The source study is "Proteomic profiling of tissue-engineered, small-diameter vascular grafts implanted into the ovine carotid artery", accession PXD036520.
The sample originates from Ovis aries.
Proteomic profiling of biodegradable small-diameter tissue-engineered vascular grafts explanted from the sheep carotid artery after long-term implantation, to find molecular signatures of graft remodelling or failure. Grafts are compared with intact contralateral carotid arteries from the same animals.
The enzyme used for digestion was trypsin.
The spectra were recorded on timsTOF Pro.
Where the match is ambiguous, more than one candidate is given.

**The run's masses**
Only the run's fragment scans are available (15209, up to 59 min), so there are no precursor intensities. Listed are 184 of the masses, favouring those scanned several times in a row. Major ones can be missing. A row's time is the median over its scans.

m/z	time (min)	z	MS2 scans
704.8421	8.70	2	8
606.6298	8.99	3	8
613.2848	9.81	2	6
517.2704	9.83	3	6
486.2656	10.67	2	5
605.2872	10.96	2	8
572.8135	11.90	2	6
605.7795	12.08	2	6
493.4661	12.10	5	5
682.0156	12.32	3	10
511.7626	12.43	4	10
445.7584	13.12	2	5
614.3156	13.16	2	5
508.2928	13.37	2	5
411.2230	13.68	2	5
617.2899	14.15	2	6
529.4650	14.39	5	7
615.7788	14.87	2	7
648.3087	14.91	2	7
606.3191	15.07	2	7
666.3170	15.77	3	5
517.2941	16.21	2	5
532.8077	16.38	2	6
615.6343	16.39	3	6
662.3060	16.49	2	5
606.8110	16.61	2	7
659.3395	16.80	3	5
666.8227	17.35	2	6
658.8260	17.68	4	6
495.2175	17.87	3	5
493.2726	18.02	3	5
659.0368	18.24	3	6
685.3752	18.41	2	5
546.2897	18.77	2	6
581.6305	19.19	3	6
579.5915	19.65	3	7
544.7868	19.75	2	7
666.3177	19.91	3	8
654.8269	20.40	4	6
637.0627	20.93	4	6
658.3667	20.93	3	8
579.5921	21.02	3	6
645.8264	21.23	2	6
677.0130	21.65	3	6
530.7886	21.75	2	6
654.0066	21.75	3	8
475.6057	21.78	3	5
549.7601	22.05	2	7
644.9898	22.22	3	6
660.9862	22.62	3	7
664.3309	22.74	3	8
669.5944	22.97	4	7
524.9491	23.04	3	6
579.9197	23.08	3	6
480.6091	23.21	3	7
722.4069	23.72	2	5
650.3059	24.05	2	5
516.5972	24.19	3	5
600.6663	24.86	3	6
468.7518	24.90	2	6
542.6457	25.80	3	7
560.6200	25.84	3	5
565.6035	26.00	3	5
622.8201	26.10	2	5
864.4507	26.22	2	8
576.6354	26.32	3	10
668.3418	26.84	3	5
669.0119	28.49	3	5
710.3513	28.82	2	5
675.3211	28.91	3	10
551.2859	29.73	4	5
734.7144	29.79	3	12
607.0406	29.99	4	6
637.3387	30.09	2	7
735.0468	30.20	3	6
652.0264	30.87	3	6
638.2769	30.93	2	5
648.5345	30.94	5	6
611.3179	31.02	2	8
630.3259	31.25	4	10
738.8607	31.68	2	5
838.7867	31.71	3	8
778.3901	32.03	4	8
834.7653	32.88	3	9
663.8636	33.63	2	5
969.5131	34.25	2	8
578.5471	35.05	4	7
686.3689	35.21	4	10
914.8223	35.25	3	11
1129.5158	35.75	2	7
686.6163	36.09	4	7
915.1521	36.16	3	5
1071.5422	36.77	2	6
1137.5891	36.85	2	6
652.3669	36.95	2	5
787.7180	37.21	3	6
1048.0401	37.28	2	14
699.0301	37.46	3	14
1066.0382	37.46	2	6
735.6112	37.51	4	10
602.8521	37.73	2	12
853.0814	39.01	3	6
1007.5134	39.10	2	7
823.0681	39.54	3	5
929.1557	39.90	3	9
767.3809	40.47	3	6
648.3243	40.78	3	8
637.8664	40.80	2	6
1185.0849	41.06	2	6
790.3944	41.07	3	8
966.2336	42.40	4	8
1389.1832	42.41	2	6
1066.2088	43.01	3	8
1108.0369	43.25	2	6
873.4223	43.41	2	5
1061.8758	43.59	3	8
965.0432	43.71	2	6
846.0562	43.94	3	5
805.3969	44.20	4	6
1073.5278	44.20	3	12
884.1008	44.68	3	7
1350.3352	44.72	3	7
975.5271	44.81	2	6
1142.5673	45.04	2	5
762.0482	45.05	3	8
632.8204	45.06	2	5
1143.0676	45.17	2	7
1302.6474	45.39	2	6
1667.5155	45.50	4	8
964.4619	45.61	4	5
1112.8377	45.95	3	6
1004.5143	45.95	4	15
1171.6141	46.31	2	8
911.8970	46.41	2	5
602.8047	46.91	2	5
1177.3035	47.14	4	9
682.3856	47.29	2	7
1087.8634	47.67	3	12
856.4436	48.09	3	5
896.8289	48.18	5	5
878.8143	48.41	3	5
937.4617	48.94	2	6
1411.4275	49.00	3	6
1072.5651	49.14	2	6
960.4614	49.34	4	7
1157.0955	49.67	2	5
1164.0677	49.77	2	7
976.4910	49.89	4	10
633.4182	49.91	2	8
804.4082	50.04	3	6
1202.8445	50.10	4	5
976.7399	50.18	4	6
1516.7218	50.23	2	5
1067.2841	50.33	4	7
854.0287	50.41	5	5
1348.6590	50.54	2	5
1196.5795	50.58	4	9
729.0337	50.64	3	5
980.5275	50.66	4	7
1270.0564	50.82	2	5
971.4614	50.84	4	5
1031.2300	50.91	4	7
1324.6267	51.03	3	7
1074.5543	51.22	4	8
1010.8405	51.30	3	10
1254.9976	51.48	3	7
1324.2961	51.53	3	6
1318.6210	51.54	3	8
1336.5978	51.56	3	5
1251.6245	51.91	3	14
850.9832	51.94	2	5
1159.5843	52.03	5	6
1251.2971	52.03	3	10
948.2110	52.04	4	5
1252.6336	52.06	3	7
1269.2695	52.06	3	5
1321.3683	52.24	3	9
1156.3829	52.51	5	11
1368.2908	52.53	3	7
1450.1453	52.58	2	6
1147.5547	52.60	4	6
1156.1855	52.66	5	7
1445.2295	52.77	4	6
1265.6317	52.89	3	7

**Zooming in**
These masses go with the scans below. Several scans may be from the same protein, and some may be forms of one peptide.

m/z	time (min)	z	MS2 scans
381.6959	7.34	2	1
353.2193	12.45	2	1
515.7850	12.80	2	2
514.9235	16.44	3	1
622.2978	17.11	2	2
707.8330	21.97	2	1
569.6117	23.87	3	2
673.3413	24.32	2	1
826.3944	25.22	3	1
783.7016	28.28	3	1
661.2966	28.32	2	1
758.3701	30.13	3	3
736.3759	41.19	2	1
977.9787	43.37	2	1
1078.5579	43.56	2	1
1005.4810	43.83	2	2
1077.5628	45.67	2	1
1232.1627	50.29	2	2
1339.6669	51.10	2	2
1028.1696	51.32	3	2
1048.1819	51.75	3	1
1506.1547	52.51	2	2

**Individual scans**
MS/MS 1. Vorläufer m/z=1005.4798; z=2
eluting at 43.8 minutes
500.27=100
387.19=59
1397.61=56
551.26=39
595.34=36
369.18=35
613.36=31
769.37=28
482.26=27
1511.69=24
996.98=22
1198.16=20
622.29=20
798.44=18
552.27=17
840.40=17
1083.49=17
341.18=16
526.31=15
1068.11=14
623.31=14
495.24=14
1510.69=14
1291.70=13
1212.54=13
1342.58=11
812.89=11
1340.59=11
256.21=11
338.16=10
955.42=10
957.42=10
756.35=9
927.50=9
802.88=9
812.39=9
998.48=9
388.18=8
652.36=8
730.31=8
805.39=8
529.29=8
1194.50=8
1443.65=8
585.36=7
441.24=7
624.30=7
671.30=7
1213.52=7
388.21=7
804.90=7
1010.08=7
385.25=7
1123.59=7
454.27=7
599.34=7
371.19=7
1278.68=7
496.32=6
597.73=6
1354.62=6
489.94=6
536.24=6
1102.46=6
Possible peptides:
#1 DASIILGQEQDAFAGGFDR | almost certain, 99%
Protein: C-reactive protein (CRP, A0AC11DII0)
Peaks accounted for: 500.27: b5; 387.19: b4; 1397.61: y13; 551.26: y5; 595.34: b6-H2O; 369.18: b4-H2O; 613.36: b6; 769.37: y7; 482.26: b5-H2O; 1511.69: y14 isotope; 996.98: precursor-NH3^2; 622.29: y6; 798.44: b8; 840.40: y8; 1083.49: y10; 1510.69: y14; 1212.54: y11; 812.89: y15^2 isotope; 1340.59: y12; 955.42: y9; 812.39: y15^2; 652.36: b7-H2O; 1194.50: y11-H2O; 585.36: a6

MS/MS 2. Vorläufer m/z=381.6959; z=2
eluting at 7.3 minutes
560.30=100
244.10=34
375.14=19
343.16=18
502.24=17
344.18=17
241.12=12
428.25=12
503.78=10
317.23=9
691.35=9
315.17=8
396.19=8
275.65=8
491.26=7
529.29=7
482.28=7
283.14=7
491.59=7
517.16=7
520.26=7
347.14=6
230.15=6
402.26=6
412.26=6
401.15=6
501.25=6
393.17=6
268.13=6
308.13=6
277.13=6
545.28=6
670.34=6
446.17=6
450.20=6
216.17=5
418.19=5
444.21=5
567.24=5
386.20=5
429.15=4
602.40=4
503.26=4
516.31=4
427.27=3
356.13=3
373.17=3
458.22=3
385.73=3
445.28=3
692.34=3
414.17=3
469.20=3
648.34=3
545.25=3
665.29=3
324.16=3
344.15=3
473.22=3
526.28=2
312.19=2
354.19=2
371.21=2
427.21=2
Possible peptides:
#1 AMDQVAK | almost certain, 98%
Protein: Adipogenesis regulatory factor (JEQ12_013041, A0A835ZRK7)
Peaks accounted for: 560.30: y5; 343.16: int(DQV); 428.25: y4-NH3; 691.35: y6; 446.17: b4; 429.15: b4-NH3; 427.27: y4-H2O; 373.17: precursor-NH3^2; 445.28: y4; 545.25: b5

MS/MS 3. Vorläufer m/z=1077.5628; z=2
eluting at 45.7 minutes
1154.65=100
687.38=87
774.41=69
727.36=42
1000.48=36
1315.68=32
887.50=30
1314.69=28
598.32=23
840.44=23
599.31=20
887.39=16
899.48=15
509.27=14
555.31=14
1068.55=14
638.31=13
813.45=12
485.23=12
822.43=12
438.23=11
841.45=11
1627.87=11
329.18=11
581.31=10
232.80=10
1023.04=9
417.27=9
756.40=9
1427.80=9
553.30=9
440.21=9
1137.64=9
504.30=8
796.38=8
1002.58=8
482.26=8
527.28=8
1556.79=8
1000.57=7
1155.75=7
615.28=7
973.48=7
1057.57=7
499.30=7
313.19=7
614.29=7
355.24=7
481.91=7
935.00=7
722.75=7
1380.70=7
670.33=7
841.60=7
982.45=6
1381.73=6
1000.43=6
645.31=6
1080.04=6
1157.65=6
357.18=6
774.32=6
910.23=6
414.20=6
Possible peptides:
#1 LGDAGLAELC[+57.0215]PGLLSPSSQLR | almost certain, 99%
Protein: Ribonuclease/angiogenin inhibitor 1 (RNH1, A0AC11CXZ0)
Peaks accounted for: 1154.65: y11; 687.38: y6; 774.41: y7; 727.36: b8; 1000.48: b10; 887.50: y8; 1314.69: y12; 598.32: b7; 840.44: b9; 899.48: y17^2; 509.27: b6-H2O; 1068.55: precursor-H2O^2; 822.43: b9-H2O; 1627.87: y15; 329.18: a4; 756.40: y7-H2O; 1427.80: y13; 1137.64: y11-NH3; 527.28: b6; 1556.79: y14; 1000.57: y9; 313.19: int(AGLA); 935.00: y18^2; 1380.70: b14; 982.45: b10-H2O; 357.18: b4; 414.20: b5

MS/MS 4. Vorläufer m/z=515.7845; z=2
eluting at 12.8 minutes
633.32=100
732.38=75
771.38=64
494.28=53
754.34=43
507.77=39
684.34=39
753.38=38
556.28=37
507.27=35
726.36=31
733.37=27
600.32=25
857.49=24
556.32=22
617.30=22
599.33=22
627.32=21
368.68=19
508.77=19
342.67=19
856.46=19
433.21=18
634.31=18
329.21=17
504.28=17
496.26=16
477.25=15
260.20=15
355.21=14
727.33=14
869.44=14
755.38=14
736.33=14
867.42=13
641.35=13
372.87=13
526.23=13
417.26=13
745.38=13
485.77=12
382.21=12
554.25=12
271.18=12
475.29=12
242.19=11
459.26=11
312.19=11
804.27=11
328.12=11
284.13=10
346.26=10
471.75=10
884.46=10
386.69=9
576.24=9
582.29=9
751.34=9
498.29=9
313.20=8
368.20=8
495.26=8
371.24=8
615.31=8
Possible peptides:
#1 [+43.0058]-RLENAGSLK | about even, 40%
Protein: Myosin light chain kinase, smooth muscle (JEQ12_001429, A0A836AQA7), if the peptide is right
Peaks accounted for: 771.38: b7; 754.34: b7-NH3; 507.77: precursor-NH3^2 isotope; 684.34: b6; 753.38: b7-H2O; 556.28: b4; 507.27: precursor-NH3^2; 599.33: a5; 627.32: b5; 342.67: b6^2; 329.21: y3-H2O; 260.20: y2; 867.42: b8-NH3; 475.29: y5; 884.46: b8; 313.20: b2

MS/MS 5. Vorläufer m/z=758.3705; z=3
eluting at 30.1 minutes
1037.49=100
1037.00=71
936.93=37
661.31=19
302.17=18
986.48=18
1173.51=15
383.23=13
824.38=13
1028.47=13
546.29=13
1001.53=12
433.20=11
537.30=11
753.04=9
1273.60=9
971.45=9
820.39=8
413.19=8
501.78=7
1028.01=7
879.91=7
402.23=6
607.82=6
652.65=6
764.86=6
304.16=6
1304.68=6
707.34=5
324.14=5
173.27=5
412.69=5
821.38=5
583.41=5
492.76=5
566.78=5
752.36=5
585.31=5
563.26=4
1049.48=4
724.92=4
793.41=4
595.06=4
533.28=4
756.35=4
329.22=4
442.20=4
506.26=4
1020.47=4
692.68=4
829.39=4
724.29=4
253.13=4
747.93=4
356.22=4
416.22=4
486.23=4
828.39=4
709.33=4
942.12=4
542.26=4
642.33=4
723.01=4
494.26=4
Possible peptides:
#1 TVTVNTEQKVSDFYDIEER | almost certain, 99%
Protein: Myosin light chain kinase, smooth muscle (JEQ12_001429, A0A836AQA7)
Peaks accounted for: 1037.49: y17^2 isotope; 1037.00: y17^2; 936.93: y15^2; 661.31: y5; 302.17: b3; 986.48: y16^2; 1173.51: y9; 383.23: b4-H2O; 824.38: y6; 1028.47: y17-NH3^2; 546.29: y4; 1001.53: b9; 433.20: y3; 971.45: y7; 820.39: y13-H2O^2; 879.91: y14^2; 764.86: y12^2; 304.16: y2; 412.69: y6^2; 492.76: b9-NH3^2; 752.36: precursor-H2O^3; 585.31: b11-H2O^2; 756.35: y12-NH3^2; 829.39: y13^2; 486.23: y7^2

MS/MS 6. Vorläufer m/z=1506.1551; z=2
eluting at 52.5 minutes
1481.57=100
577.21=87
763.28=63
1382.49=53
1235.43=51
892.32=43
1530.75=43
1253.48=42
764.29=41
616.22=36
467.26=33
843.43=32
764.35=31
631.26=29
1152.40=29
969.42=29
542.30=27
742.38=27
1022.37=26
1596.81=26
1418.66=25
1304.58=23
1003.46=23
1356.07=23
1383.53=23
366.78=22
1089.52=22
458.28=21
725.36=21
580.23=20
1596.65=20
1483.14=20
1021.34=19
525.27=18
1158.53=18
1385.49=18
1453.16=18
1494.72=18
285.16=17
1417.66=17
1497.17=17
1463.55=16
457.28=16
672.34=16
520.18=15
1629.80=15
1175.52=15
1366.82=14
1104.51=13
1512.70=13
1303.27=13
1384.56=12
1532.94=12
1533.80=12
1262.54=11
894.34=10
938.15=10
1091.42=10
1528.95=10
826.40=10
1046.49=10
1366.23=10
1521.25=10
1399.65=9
Possible peptides:
#1 AVNSLGEATC[+57.0215]TAELIVETMEEGEGEGGEE | almost certain, 99%
Protein: Myosin light chain kinase, smooth muscle (JEQ12_001429, A0A836AQA7)
Peaks accounted for: 1481.57: y14; 577.21: y6; 763.28: y8; 1382.49: y13; 1235.43: y12-H2O; 892.32: y9; 1530.75: b15; 467.26: b5-H2O; 843.43: b9; 1152.40: y11; 542.30: b6; 742.38: b8; 1418.66: b14 isotope; 1304.58: b13; 1003.46: b10; 725.36: b8-NH3; 1021.34: y10; 525.27: b6-NH3; 285.16: b3; 1417.66: b14; 1497.17: precursor-H2O^2; 1463.55: y14-H2O; 520.18: y5; 1629.80: b16; 1175.52: b12; 1104.51: b11; 826.40: b9-NH3; 1399.65: b14-H2O

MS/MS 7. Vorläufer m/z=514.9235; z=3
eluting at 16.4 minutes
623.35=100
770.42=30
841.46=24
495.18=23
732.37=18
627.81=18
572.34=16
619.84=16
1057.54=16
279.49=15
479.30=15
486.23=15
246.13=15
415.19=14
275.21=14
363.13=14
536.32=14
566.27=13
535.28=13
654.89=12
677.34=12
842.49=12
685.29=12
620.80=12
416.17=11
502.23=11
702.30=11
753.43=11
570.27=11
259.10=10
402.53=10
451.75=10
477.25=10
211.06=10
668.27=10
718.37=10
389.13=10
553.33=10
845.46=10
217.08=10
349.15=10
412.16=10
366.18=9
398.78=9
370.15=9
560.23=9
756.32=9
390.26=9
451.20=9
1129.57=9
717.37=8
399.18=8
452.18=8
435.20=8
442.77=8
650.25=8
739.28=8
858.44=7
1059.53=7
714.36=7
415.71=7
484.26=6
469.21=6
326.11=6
Possible peptides:
#1 TANQASEAFSGFGKK | almost certain, 99%
Protein: Adipogenesis regulatory factor (JEQ12_013041, A0A835ZRK7)
Peaks accounted for: 623.35: y6; 770.42: y7; 841.46: y8; 1057.54: y10; 479.30: y4; 486.23: b5; 415.19: b4; 275.21: y2; 536.32: y5; 685.29: b7-NH3; 702.30: b7; 349.15: int(SGFG); 756.32: b8-NH3

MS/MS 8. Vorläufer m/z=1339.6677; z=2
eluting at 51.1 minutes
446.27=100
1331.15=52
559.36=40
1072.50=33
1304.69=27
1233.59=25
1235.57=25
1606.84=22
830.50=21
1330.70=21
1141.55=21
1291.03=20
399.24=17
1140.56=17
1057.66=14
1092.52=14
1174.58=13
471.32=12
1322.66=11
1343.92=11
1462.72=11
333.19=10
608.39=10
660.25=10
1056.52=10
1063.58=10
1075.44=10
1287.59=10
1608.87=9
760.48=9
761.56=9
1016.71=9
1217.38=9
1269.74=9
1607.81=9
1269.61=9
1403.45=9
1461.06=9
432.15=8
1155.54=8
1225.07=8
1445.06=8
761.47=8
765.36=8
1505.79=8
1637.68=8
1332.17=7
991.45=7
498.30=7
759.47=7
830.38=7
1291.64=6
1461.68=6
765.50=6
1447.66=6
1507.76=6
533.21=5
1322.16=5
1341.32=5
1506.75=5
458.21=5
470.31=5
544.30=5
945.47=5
Possible peptides:
#1 VLWVGDC[+57.0215]ELTNSSC[+57.0215]GGLASLLLASR | almost certain, 99%
Protein: Ribonuclease/angiogenin inhibitor 1 (RNH1, A0AC11CXZ0)
Peaks accounted for: 446.27: y4; 1331.15: precursor-NH3^2; 559.36: y5; 1072.50: b9; 1304.69: y13; 1233.59: y23^2; 1606.84: y16; 830.50: y8; 399.24: b3; 1140.56: y22^2; 1057.66: y11; 333.19: y3; 1287.59: b11; 1269.61: b11-H2O; 432.15: int(VGDC[+57.0215]); 1155.54: b10-H2O; 1225.07: y23-NH3^2; 1505.79: y15; 498.30: b4; 759.47: y7; 830.38: b7; 1461.68: b13

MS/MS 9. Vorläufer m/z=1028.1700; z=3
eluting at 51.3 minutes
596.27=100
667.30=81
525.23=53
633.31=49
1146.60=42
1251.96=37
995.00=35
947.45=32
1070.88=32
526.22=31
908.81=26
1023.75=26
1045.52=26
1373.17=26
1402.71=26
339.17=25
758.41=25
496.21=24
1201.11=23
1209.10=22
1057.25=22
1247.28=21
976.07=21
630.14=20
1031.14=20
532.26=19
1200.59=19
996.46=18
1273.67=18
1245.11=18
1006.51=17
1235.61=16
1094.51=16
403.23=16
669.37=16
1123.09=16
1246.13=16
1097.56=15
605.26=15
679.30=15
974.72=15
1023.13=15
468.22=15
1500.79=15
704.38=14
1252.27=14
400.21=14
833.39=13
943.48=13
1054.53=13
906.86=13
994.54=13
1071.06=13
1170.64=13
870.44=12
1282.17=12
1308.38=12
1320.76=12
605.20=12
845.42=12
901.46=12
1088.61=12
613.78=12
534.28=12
Possible peptides:
#1 [-17.0265]-QQVEGAAQEAVTSAGTAVQQVVDQATEAGQK | highly likely, 90%
Protein: Adipogenesis regulatory factor (JEQ12_013041, A0A835ZRK7)
Peaks accounted for: 596.27: b6; 667.30: b7; 525.23: b5; 633.31: y6; 995.00: y20^2; 947.45: y9; 339.17: b3; 532.26: y5; 1235.61: y25-NH3^2; 1094.51: b11; 403.23: y4; 468.22: b4; 1500.79: y14; 1071.06: y22-H2O^2

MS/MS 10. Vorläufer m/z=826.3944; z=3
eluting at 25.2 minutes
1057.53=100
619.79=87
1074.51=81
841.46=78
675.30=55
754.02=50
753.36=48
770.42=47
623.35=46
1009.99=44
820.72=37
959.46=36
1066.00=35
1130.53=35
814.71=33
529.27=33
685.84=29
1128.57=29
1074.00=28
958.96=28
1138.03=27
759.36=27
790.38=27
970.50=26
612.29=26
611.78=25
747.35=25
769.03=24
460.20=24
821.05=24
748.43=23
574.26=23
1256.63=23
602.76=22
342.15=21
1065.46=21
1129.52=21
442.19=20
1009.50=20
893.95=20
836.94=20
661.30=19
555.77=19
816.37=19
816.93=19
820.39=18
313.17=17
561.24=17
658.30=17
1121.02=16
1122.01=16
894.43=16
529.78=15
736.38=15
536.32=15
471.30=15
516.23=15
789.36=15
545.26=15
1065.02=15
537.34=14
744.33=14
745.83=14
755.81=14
Relative to scan 7, the neutral mass is about 934.41 Da heavier. Recurring here: that scan's y5, y6, y7, y8 and y10.
Possible peptides:
#1 TTQETMDKTANQASEAFSGFGKK | almost certain, 99%
Protein: a variant or close relative of Adipogenesis regulatory factor (JEQ12_013041, A0A835ZRK7)
Peaks accounted for: 1057.53: y10; 841.46: y8; 675.30: b12^2; 770.42: y7; 623.35: y6; 820.72: precursor-NH3^3; 959.46: y18^2 isotope; 529.27: y10^2; 685.84: y13^2; 1128.57: y11; 1074.00: y20^2; 958.96: y18^2; 1138.03: y21^2; 970.50: y9; 460.20: b4; 1256.63: y12; 602.76: b11-NH3^2; 1129.52: y21-NH3^2; 442.19: b4-H2O; 1009.50: y19^2; 555.77: y11-H2O^2; 820.39: precursor-H2O^3; 561.24: b5; 536.32: y5; 545.26: b10-H2O^2; 1065.02: y20-H2O^2; 745.83: b14-NH3^2

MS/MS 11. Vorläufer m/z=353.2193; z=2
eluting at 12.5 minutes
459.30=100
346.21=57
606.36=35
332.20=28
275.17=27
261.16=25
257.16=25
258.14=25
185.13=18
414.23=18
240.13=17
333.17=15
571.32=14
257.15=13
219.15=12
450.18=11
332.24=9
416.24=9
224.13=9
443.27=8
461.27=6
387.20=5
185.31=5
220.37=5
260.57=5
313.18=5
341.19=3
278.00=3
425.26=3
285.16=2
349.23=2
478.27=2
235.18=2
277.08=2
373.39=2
Possible peptides: no reliable match

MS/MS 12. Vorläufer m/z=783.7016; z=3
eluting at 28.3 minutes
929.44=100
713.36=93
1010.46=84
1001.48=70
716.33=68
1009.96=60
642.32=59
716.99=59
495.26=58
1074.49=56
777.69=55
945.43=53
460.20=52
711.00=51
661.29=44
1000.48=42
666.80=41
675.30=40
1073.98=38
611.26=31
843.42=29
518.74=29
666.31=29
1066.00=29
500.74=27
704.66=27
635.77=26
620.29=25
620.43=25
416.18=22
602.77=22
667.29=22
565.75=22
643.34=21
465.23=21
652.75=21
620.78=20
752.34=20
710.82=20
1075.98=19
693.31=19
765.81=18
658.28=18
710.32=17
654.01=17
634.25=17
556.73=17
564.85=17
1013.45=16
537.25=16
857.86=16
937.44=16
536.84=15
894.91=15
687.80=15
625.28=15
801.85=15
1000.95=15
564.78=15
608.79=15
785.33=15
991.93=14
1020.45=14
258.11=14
Compared with scan 10, this peptide measures about 128.08 Da lighter. Shared peaks include that scan's b4 and b12^2. Shifted by that mass, divided by the ion's charge: that scan's y8 to 713.36 (y7 here), y10 to 929.44 (y9 here), y10^2 to 465.23 (y9^2 here), y11 to 1000.48 (y10 here), y18^2 to 894.91 (y17^2 here).
Possible peptides:
#1 TTQETMDKTANQASEAFSGFGK | highly likely, 90%
Protein: a variant or close relative of Adipogenesis regulatory factor (JEQ12_013041, A0A835ZRK7)
Peaks accounted for: 929.44: y9; 713.36: y7; 1010.46: y19^2 isotope; 716.33: y20^3; 1009.96: y19^2; 642.32: y6; 495.26: y5; 1074.49: y20^2 isotope; 777.69: precursor-H2O^3; 945.43: y18^2; 460.20: b4; 1000.48: y10; 666.80: b12-H2O^2 isotope; 675.30: b12^2; 1073.98: y20^2; 611.26: b11^2; 518.74: b9^2; 666.31: b12-H2O^2; 500.74: y10^2; 416.18: int(QASE); 602.77: b11-NH3^2; 465.23: y9^2; 710.82: b13^2; 894.91: y17^2; 1000.95: y19-H2O^2; 564.78: y11^2; 258.11: int(QE)

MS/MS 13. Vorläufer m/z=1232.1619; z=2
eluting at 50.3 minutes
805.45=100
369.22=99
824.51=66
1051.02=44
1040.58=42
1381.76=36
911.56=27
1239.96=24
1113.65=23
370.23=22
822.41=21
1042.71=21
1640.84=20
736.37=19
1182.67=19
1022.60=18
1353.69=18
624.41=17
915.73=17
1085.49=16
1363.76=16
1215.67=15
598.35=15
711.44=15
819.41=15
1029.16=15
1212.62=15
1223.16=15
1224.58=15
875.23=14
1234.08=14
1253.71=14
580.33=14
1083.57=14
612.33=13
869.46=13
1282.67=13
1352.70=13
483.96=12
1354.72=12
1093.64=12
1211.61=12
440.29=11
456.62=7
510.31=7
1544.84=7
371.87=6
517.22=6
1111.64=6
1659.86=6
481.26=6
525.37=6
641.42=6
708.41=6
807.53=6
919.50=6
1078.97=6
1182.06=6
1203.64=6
Possible peptides:
#1 ILGGVISAISEAAAQYNPEPLPPR | almost certain, 99%
Protein: Calpain small subunit 1 (CAPNS1, A0AC11E1T4)
Peaks accounted for: 805.45: y7; 369.22: y3; 1040.58: b11; 1381.76: b15; 911.56: b10; 1640.84: b17-H2O; 1182.67: b13; 1022.60: b11-H2O; 1353.69: y12 isotope; 1363.76: b15-H2O; 711.44: b8; 1223.16: precursor-H2O^2; 1253.71: b14; 1352.70: y12; 1093.64: b12-H2O; 440.29: b5; 1544.84: b16; 1111.64: b12; 708.41: y6; 919.50: y8

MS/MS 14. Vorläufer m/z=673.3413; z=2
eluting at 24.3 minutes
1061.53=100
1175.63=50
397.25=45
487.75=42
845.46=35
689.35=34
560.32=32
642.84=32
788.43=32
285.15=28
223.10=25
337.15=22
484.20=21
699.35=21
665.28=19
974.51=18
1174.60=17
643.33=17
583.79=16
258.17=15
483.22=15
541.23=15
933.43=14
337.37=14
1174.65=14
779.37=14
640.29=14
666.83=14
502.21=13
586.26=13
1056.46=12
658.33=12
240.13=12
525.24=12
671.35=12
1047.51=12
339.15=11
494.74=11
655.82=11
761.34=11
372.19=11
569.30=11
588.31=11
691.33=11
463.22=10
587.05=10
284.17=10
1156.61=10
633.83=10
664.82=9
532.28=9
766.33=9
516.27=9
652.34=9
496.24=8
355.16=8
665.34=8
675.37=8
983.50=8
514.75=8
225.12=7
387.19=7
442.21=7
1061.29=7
Possible peptides:
#1 [+43.0058]-QISEGVEYIHK | highly likely, 85%
Protein: Myosin light chain kinase, smooth muscle (JEQ12_001429, A0A836AQA7)
Peaks accounted for: 1061.53: y9; 397.25: y3; 487.75: y8^2; 845.46: y7; 689.35: y5; 560.32: y4; 788.43: y6; 285.15: b2; 484.20: b4-NH3; 974.51: y8; 1174.60: y10; 483.22: b4-H2O; 541.23: b5-NH3; 640.29: b6-NH3; 671.35: y5-H2O; 372.19: b3; 284.17: y2; 1156.61: y10-H2O; 664.82: precursor-NH3^2; 355.16: b3-NH3

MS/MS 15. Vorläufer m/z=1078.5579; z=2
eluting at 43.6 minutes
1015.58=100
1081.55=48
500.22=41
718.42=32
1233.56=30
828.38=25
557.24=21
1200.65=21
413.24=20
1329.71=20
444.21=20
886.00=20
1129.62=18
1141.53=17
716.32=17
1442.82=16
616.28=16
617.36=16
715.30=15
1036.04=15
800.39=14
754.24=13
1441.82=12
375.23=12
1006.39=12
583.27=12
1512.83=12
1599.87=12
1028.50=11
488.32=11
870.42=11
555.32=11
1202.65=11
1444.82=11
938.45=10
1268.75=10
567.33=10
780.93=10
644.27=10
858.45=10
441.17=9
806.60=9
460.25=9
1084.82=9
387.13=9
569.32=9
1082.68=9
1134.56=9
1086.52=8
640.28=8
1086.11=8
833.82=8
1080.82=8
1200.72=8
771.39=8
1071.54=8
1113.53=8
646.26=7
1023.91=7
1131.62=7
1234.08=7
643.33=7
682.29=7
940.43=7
Possible peptides:
#1 C[+39.9949]KDIGSALQANPSLTELSLR | more likely than not, 70%
Protein: Ribonuclease/angiogenin inhibitor 1 (RNH1, A0AC11CXZ0), if the peptide is right
Peaks accounted for: 1015.58: y9; 500.22: b4; 718.42: y6; 828.38: b8; 557.24: b5; 1200.65: y11; 1129.62: y10; 1141.53: b11; 1442.82: y13 isotope; 616.28: a6; 617.36: y5; 715.30: b7; 800.39: a8; 1441.82: y13; 375.23: y3; 1512.83: y14; 1599.87: y15; 488.32: y4; 938.45: b9-H2O; 644.27: b6; 387.13: b3; 1113.53: a11

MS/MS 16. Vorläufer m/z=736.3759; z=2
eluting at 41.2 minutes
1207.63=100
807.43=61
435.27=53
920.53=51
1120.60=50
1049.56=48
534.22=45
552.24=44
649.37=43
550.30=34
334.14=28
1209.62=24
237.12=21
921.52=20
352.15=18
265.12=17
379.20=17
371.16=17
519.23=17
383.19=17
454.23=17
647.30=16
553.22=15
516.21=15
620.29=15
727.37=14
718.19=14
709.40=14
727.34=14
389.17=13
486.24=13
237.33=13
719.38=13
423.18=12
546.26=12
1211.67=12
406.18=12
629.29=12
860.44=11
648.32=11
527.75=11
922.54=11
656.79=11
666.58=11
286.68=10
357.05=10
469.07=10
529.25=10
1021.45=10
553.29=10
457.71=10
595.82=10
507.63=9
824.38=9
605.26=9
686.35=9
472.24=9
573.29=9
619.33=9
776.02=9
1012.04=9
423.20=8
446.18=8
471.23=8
Possible peptides:
#1 TYSAELASVDFLR | almost certain, 99%
Protein: Serpin family B member 1 (SERPINB1, A0AC11EG99)
Peaks accounted for: 1207.63: y11; 807.43: y7; 435.27: y3; 920.53: y8; 1120.60: y10; 1049.56: y9; 534.22: b5-H2O; 552.24: b5; 649.37: y5; 550.30: y4; 334.14: b3-H2O; 237.12: a2; 352.15: b3; 265.12: b2; 647.30: b6-H2O; 727.37: precursor-H2O^2; 719.38: y6-NH3; 595.82: y11-NH3^2; 423.20: b4

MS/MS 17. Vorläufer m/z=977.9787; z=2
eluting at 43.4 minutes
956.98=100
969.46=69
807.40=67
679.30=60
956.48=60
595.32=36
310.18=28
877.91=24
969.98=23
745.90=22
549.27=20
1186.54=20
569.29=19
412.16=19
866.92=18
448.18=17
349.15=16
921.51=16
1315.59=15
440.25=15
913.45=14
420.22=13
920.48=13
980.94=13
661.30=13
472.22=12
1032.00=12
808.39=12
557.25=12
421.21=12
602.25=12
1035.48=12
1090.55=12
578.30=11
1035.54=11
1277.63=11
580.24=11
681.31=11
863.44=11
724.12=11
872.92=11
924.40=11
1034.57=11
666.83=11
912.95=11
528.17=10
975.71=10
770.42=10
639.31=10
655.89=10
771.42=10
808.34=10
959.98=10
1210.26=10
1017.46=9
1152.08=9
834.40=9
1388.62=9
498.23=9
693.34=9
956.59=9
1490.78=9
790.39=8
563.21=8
Possible peptides:
#1 [+43.0058]-STSFNVQDLLPDREYK | about even, 40%
Protein: Myosin light chain kinase, smooth muscle (JEQ12_001429, A0A836AQA7), if the peptide is right
Peaks accounted for: 969.46: precursor-NH3^2; 807.40: y6; 679.30: b6; 595.32: y4; 310.18: y2; 448.18: b4-H2O; 349.15: int(SFN); 913.45: y15^2 isotope; 920.48: y7; 661.30: b6-H2O; 421.21: y3-H2O; 1035.48: b9; 578.30: y4-NH3; 580.24: b5; 912.95: y15^2; 1017.46: b9-H2O; 498.23: int(PDRE); 563.21: b5-NH3

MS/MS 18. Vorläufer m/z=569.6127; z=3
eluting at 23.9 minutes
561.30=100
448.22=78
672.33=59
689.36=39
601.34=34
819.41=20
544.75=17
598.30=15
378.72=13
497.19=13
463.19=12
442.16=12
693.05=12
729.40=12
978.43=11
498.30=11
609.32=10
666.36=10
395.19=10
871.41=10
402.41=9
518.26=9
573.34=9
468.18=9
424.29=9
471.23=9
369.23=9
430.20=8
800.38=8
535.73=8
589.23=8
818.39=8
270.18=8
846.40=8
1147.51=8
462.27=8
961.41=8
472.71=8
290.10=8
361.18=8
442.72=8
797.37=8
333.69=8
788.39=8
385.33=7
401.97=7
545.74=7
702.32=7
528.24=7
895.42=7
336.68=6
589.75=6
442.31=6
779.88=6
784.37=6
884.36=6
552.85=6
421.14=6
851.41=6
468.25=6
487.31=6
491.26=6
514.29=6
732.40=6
Possible peptides:
#1 MKLDIQC[+57.0215]EQLSDAR | almost certain, 99%
Protein: Ribonuclease/angiogenin inhibitor 1 (RNH1, A0AC11CXZ0)
Peaks accounted for: 561.30: y5; 448.22: y4; 672.33: y6-NH3; 689.36: y6; 601.34: b5; 544.75: y9-H2O^2; 729.40: b6; 978.43: y8; 871.41: b7-H2O; 573.34: a5; 471.23: b4-NH3; 430.20: y4-H2O; 800.38: y7-H2O; 818.39: y7; 961.41: y8-NH3; 361.18: y3; 788.39: y13^2; 779.88: y13-NH3^2

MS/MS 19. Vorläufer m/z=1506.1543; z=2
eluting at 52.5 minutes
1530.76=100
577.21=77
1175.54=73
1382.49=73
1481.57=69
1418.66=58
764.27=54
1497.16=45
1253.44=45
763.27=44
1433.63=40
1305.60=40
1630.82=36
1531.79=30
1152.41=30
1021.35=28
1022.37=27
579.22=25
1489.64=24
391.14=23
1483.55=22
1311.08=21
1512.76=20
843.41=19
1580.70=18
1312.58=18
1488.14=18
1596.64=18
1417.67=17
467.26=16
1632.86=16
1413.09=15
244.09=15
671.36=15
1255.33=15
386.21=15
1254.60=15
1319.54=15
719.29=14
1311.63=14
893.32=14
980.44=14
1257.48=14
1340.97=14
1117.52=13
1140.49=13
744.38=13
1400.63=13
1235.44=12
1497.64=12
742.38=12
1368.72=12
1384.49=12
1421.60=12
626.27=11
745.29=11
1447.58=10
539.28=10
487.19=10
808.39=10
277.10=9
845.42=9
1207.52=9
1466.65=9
The same precursor as scan 6 and at about the same time. The peaks in common include that scan's b14, b15, y6, y8, y10, y11, y13 and y14.
Possible peptides:
#1 AVNSLGEATC[+57.0215]TAELIVETMEEGEGEGGEE | highly likely, 90%
Protein: Myosin light chain kinase, smooth muscle (JEQ12_001429, A0A836AQA7)
Peaks accounted for: 1530.76: b15; 577.21: y6; 1175.54: b12; 1382.49: y13; 1481.57: y14; 1497.16: precursor-H2O^2; 1253.44: y12; 763.27: y8; 1152.41: y11; 1021.35: y10; 391.14: y4; 1512.76: b15-H2O; 843.41: b9; 1417.67: b14; 467.26: b5-H2O; 1400.63: b14-NH3; 1235.44: y12-H2O; 1497.64: precursor-NH3^2; 742.38: b8; 277.10: y2

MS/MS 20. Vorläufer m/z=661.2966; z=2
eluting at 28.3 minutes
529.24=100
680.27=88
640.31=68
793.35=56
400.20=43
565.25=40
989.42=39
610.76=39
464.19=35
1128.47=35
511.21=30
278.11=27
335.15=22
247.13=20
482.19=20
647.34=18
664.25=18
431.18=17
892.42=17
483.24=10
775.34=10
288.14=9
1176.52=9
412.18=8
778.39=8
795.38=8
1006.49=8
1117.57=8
Possible peptides:
#1 EWNVLDTEC[+57.0215]R | almost certain, 99%
Protein: Sarcolemma associated protein (SLMAP, A0AC11BXU2)
Peaks accounted for: 529.24: b4; 680.27: y5; 793.35: y6; 464.19: y3; 335.15: y2; 892.42: y7; 775.34: y6-H2O; 288.14: a2

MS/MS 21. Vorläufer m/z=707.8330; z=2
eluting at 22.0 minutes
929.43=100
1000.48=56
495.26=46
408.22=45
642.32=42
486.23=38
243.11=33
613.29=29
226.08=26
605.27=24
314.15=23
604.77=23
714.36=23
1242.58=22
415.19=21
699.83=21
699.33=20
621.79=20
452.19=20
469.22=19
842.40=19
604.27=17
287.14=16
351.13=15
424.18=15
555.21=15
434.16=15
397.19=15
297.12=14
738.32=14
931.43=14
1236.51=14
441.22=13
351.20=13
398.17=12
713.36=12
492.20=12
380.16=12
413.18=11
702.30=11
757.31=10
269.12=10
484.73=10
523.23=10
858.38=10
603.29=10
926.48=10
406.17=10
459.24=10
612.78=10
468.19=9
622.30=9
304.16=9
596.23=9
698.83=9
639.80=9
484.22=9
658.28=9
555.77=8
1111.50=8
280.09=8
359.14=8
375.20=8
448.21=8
Against scan 7, the neutral mass is about 128.10 Da lighter. Shared peaks include scan 7's b4, b5 and b7. Moved by the same mass: that scan's y4 to 351.20 (y3 here), y5 to 408.22 (y4 here), y6 to 495.26 (y5 here), y7 to 642.32 (y6 here), y8 to 713.36 (y7 here).
Possible peptides:
#1 TANQASEAFSGFGK | almost certain, 99%
Protein: Adipogenesis regulatory factor (JEQ12_013041, A0A835ZRK7)
Peaks accounted for: 929.43: y9; 1000.48: y10; 495.26: y5; 408.22: y4; 642.32: y6; 486.23: b5; 243.11: int(NQ); 314.15: int(ANQ); 1242.58: y12; 415.19: b4; 699.83: precursor-NH3^2 isotope; 699.33: precursor-NH3^2; 621.79: y12^2; 842.40: y8; 287.14: b3; 397.19: b4-H2O; 351.20: y3; 398.17: b4-NH3; 713.36: y7; 702.30: b7; 269.12: b3-H2O; 612.78: y12-H2O^2; 698.83: precursor-H2O^2; 555.77: y11-H2O^2; 1111.50: y11-NH3

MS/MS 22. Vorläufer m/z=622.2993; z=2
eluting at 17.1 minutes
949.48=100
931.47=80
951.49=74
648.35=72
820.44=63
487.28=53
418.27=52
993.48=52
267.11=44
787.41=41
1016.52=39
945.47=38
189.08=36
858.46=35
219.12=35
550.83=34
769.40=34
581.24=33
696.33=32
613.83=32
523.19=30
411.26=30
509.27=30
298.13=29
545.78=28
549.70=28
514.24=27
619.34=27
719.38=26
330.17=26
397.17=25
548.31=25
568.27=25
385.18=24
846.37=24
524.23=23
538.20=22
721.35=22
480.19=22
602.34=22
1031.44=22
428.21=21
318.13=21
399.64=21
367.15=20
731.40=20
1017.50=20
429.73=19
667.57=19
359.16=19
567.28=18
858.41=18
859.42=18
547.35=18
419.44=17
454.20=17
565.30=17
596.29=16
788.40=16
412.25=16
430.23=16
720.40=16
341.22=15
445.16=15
Possible peptides:
#1 YMETATESLAK | almost certain, 99%
Protein: Cystatin fetuin-B-type domain-containing protein (JEQ12_001512, A0A6P3E512)
Peaks accounted for: 949.48: y9; 931.47: y9-H2O; 648.35: y6; 820.44: y8; 418.27: y4; 267.11: a2; 719.38: y7; 330.17: int(ESL)

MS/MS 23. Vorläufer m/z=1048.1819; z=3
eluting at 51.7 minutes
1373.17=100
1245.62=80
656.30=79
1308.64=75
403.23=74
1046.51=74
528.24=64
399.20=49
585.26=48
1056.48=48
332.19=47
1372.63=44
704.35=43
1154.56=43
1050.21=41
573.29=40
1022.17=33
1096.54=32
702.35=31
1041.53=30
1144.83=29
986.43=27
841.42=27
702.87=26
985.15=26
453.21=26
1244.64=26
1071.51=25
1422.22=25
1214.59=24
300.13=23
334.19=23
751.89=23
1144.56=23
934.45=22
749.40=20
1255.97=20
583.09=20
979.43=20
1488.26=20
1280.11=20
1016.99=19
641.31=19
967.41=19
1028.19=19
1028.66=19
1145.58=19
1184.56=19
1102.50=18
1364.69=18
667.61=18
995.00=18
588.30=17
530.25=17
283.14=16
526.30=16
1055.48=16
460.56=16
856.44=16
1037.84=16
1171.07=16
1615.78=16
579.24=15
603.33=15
Possible peptides:
#1 [+43.0058]-QQVEGAAQEAVTSAGTAVQQVVDQATEAGQK | about even, 40%
Protein: Adipogenesis regulatory factor (JEQ12_013041, A0A835ZRK7), if the peptide is right
Peaks accounted for: 656.30: b6; 403.23: y4; 1046.51: y10; 528.24: b4; 399.20: b3; 585.26: b5; 332.19: y3; 704.35: y7; 1154.56: b11; 573.29: y11^2; 1422.22: y29^2; 300.13: b2; 1144.56: y23^2; 967.41: b9-NH3; 1145.58: y11; 995.00: y20^2; 1055.48: b10; 856.44: y17-H2O^2

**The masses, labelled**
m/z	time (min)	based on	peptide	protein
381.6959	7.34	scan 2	AMDQVAK	Adipogenesis regulatory factor (A0A835ZRK7)
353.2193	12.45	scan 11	unlabelled	-
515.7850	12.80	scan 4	[+43.0058]-RLENAGSLK (only a guess)	Myosin light chain kinase, smooth muscle (A0A836AQA7), if the peptide is right
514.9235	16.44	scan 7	TANQASEAFSGFGKK	Adipogenesis regulatory factor (A0A835ZRK7)
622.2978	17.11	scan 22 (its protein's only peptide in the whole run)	YMETATESLAK	Cystatin fetuin-B-type domain-containing protein (A0A6P3E512) (rests on one peptide)
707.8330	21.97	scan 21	TANQASEAFSGFGK	Adipogenesis regulatory factor (A0A835ZRK7)
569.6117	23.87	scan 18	MKLDIQC[+57.0215]EQLSDAR	RNH1
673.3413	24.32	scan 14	[+43.0058]-QISEGVEYIHK	Myosin light chain kinase, smooth muscle (A0A836AQA7)
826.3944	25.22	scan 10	TTQETMDKTANQASEAFSGFGKK	a variant or close relative of Adipogenesis regulatory factor (A0A835ZRK7)
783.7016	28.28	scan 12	TTQETMDKTANQASEAFSGFGK	a variant or close relative of Adipogenesis regulatory factor (A0A835ZRK7)
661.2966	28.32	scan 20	EWNVLDTEC[+57.0215]R	SLMAP
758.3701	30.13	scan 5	TVTVNTEQKVSDFYDIEER	Myosin light chain kinase, smooth muscle (A0A836AQA7)
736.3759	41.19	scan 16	TYSAELASVDFLR	SERPINB1
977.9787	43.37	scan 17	[+43.0058]-STSFNVQDLLPDREYK (only a guess)	Myosin light chain kinase, smooth muscle (A0A836AQA7), if the peptide is right
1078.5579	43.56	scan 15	C[+39.9949]KDIGSALQANPSLTELSLR (uncertain)	RNH1, if the peptide is right
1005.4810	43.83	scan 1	DASIILGQEQDAFAGGFDR	CRP
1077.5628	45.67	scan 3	LGDAGLAELC[+57.0215]PGLLSPSSQLR	RNH1
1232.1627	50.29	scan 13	ILGGVISAISEAAAQYNPEPLPPR	CAPNS1
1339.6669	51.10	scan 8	VLWVGDC[+57.0215]ELTNSSC[+57.0215]GGLASLLLASR	RNH1
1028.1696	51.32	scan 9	[-17.0265]-QQVEGAAQEAVTSAGTAVQQVVDQATEAGQK	Adipogenesis regulatory factor (A0A835ZRK7)
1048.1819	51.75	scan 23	[+43.0058]-QQVEGAAQEAVTSAGTAVQQVVDQATEAGQK (only a guess)	Adipogenesis regulatory factor (A0A835ZRK7), if the peptide is right
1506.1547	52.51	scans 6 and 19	AVNSLGEATC[+57.0215]TAELIVETMEEGEGEGGEE	Myosin light chain kinase, smooth muscle (A0A836AQA7)

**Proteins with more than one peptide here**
- Scans 2, 7, 9, 10, 12 and 21: 6 peptides of Adipogenesis regulatory factor (JEQ12_013041, A0A835ZRK7) or of its close relatives. Scan 23 may belong here too.
- Scans 3, 8 and 18: 3 peptides of Ribonuclease/angiogenin inhibitor 1 (RNH1, A0AC11CXZ0). These scans cover residues 60-73, 293-313 and 428-452 of its 515 residues. Scan 15 may belong here too.
- Scans 5, 6, 14 and 19: 3 peptides of Myosin light chain kinase, smooth muscle (JEQ12_001429, A0A836AQA7). These scans cover residues 1697-1715, 1814-1824 and 2130-2158 of its 2162 residues. Scans 4 and 17 may belong here too.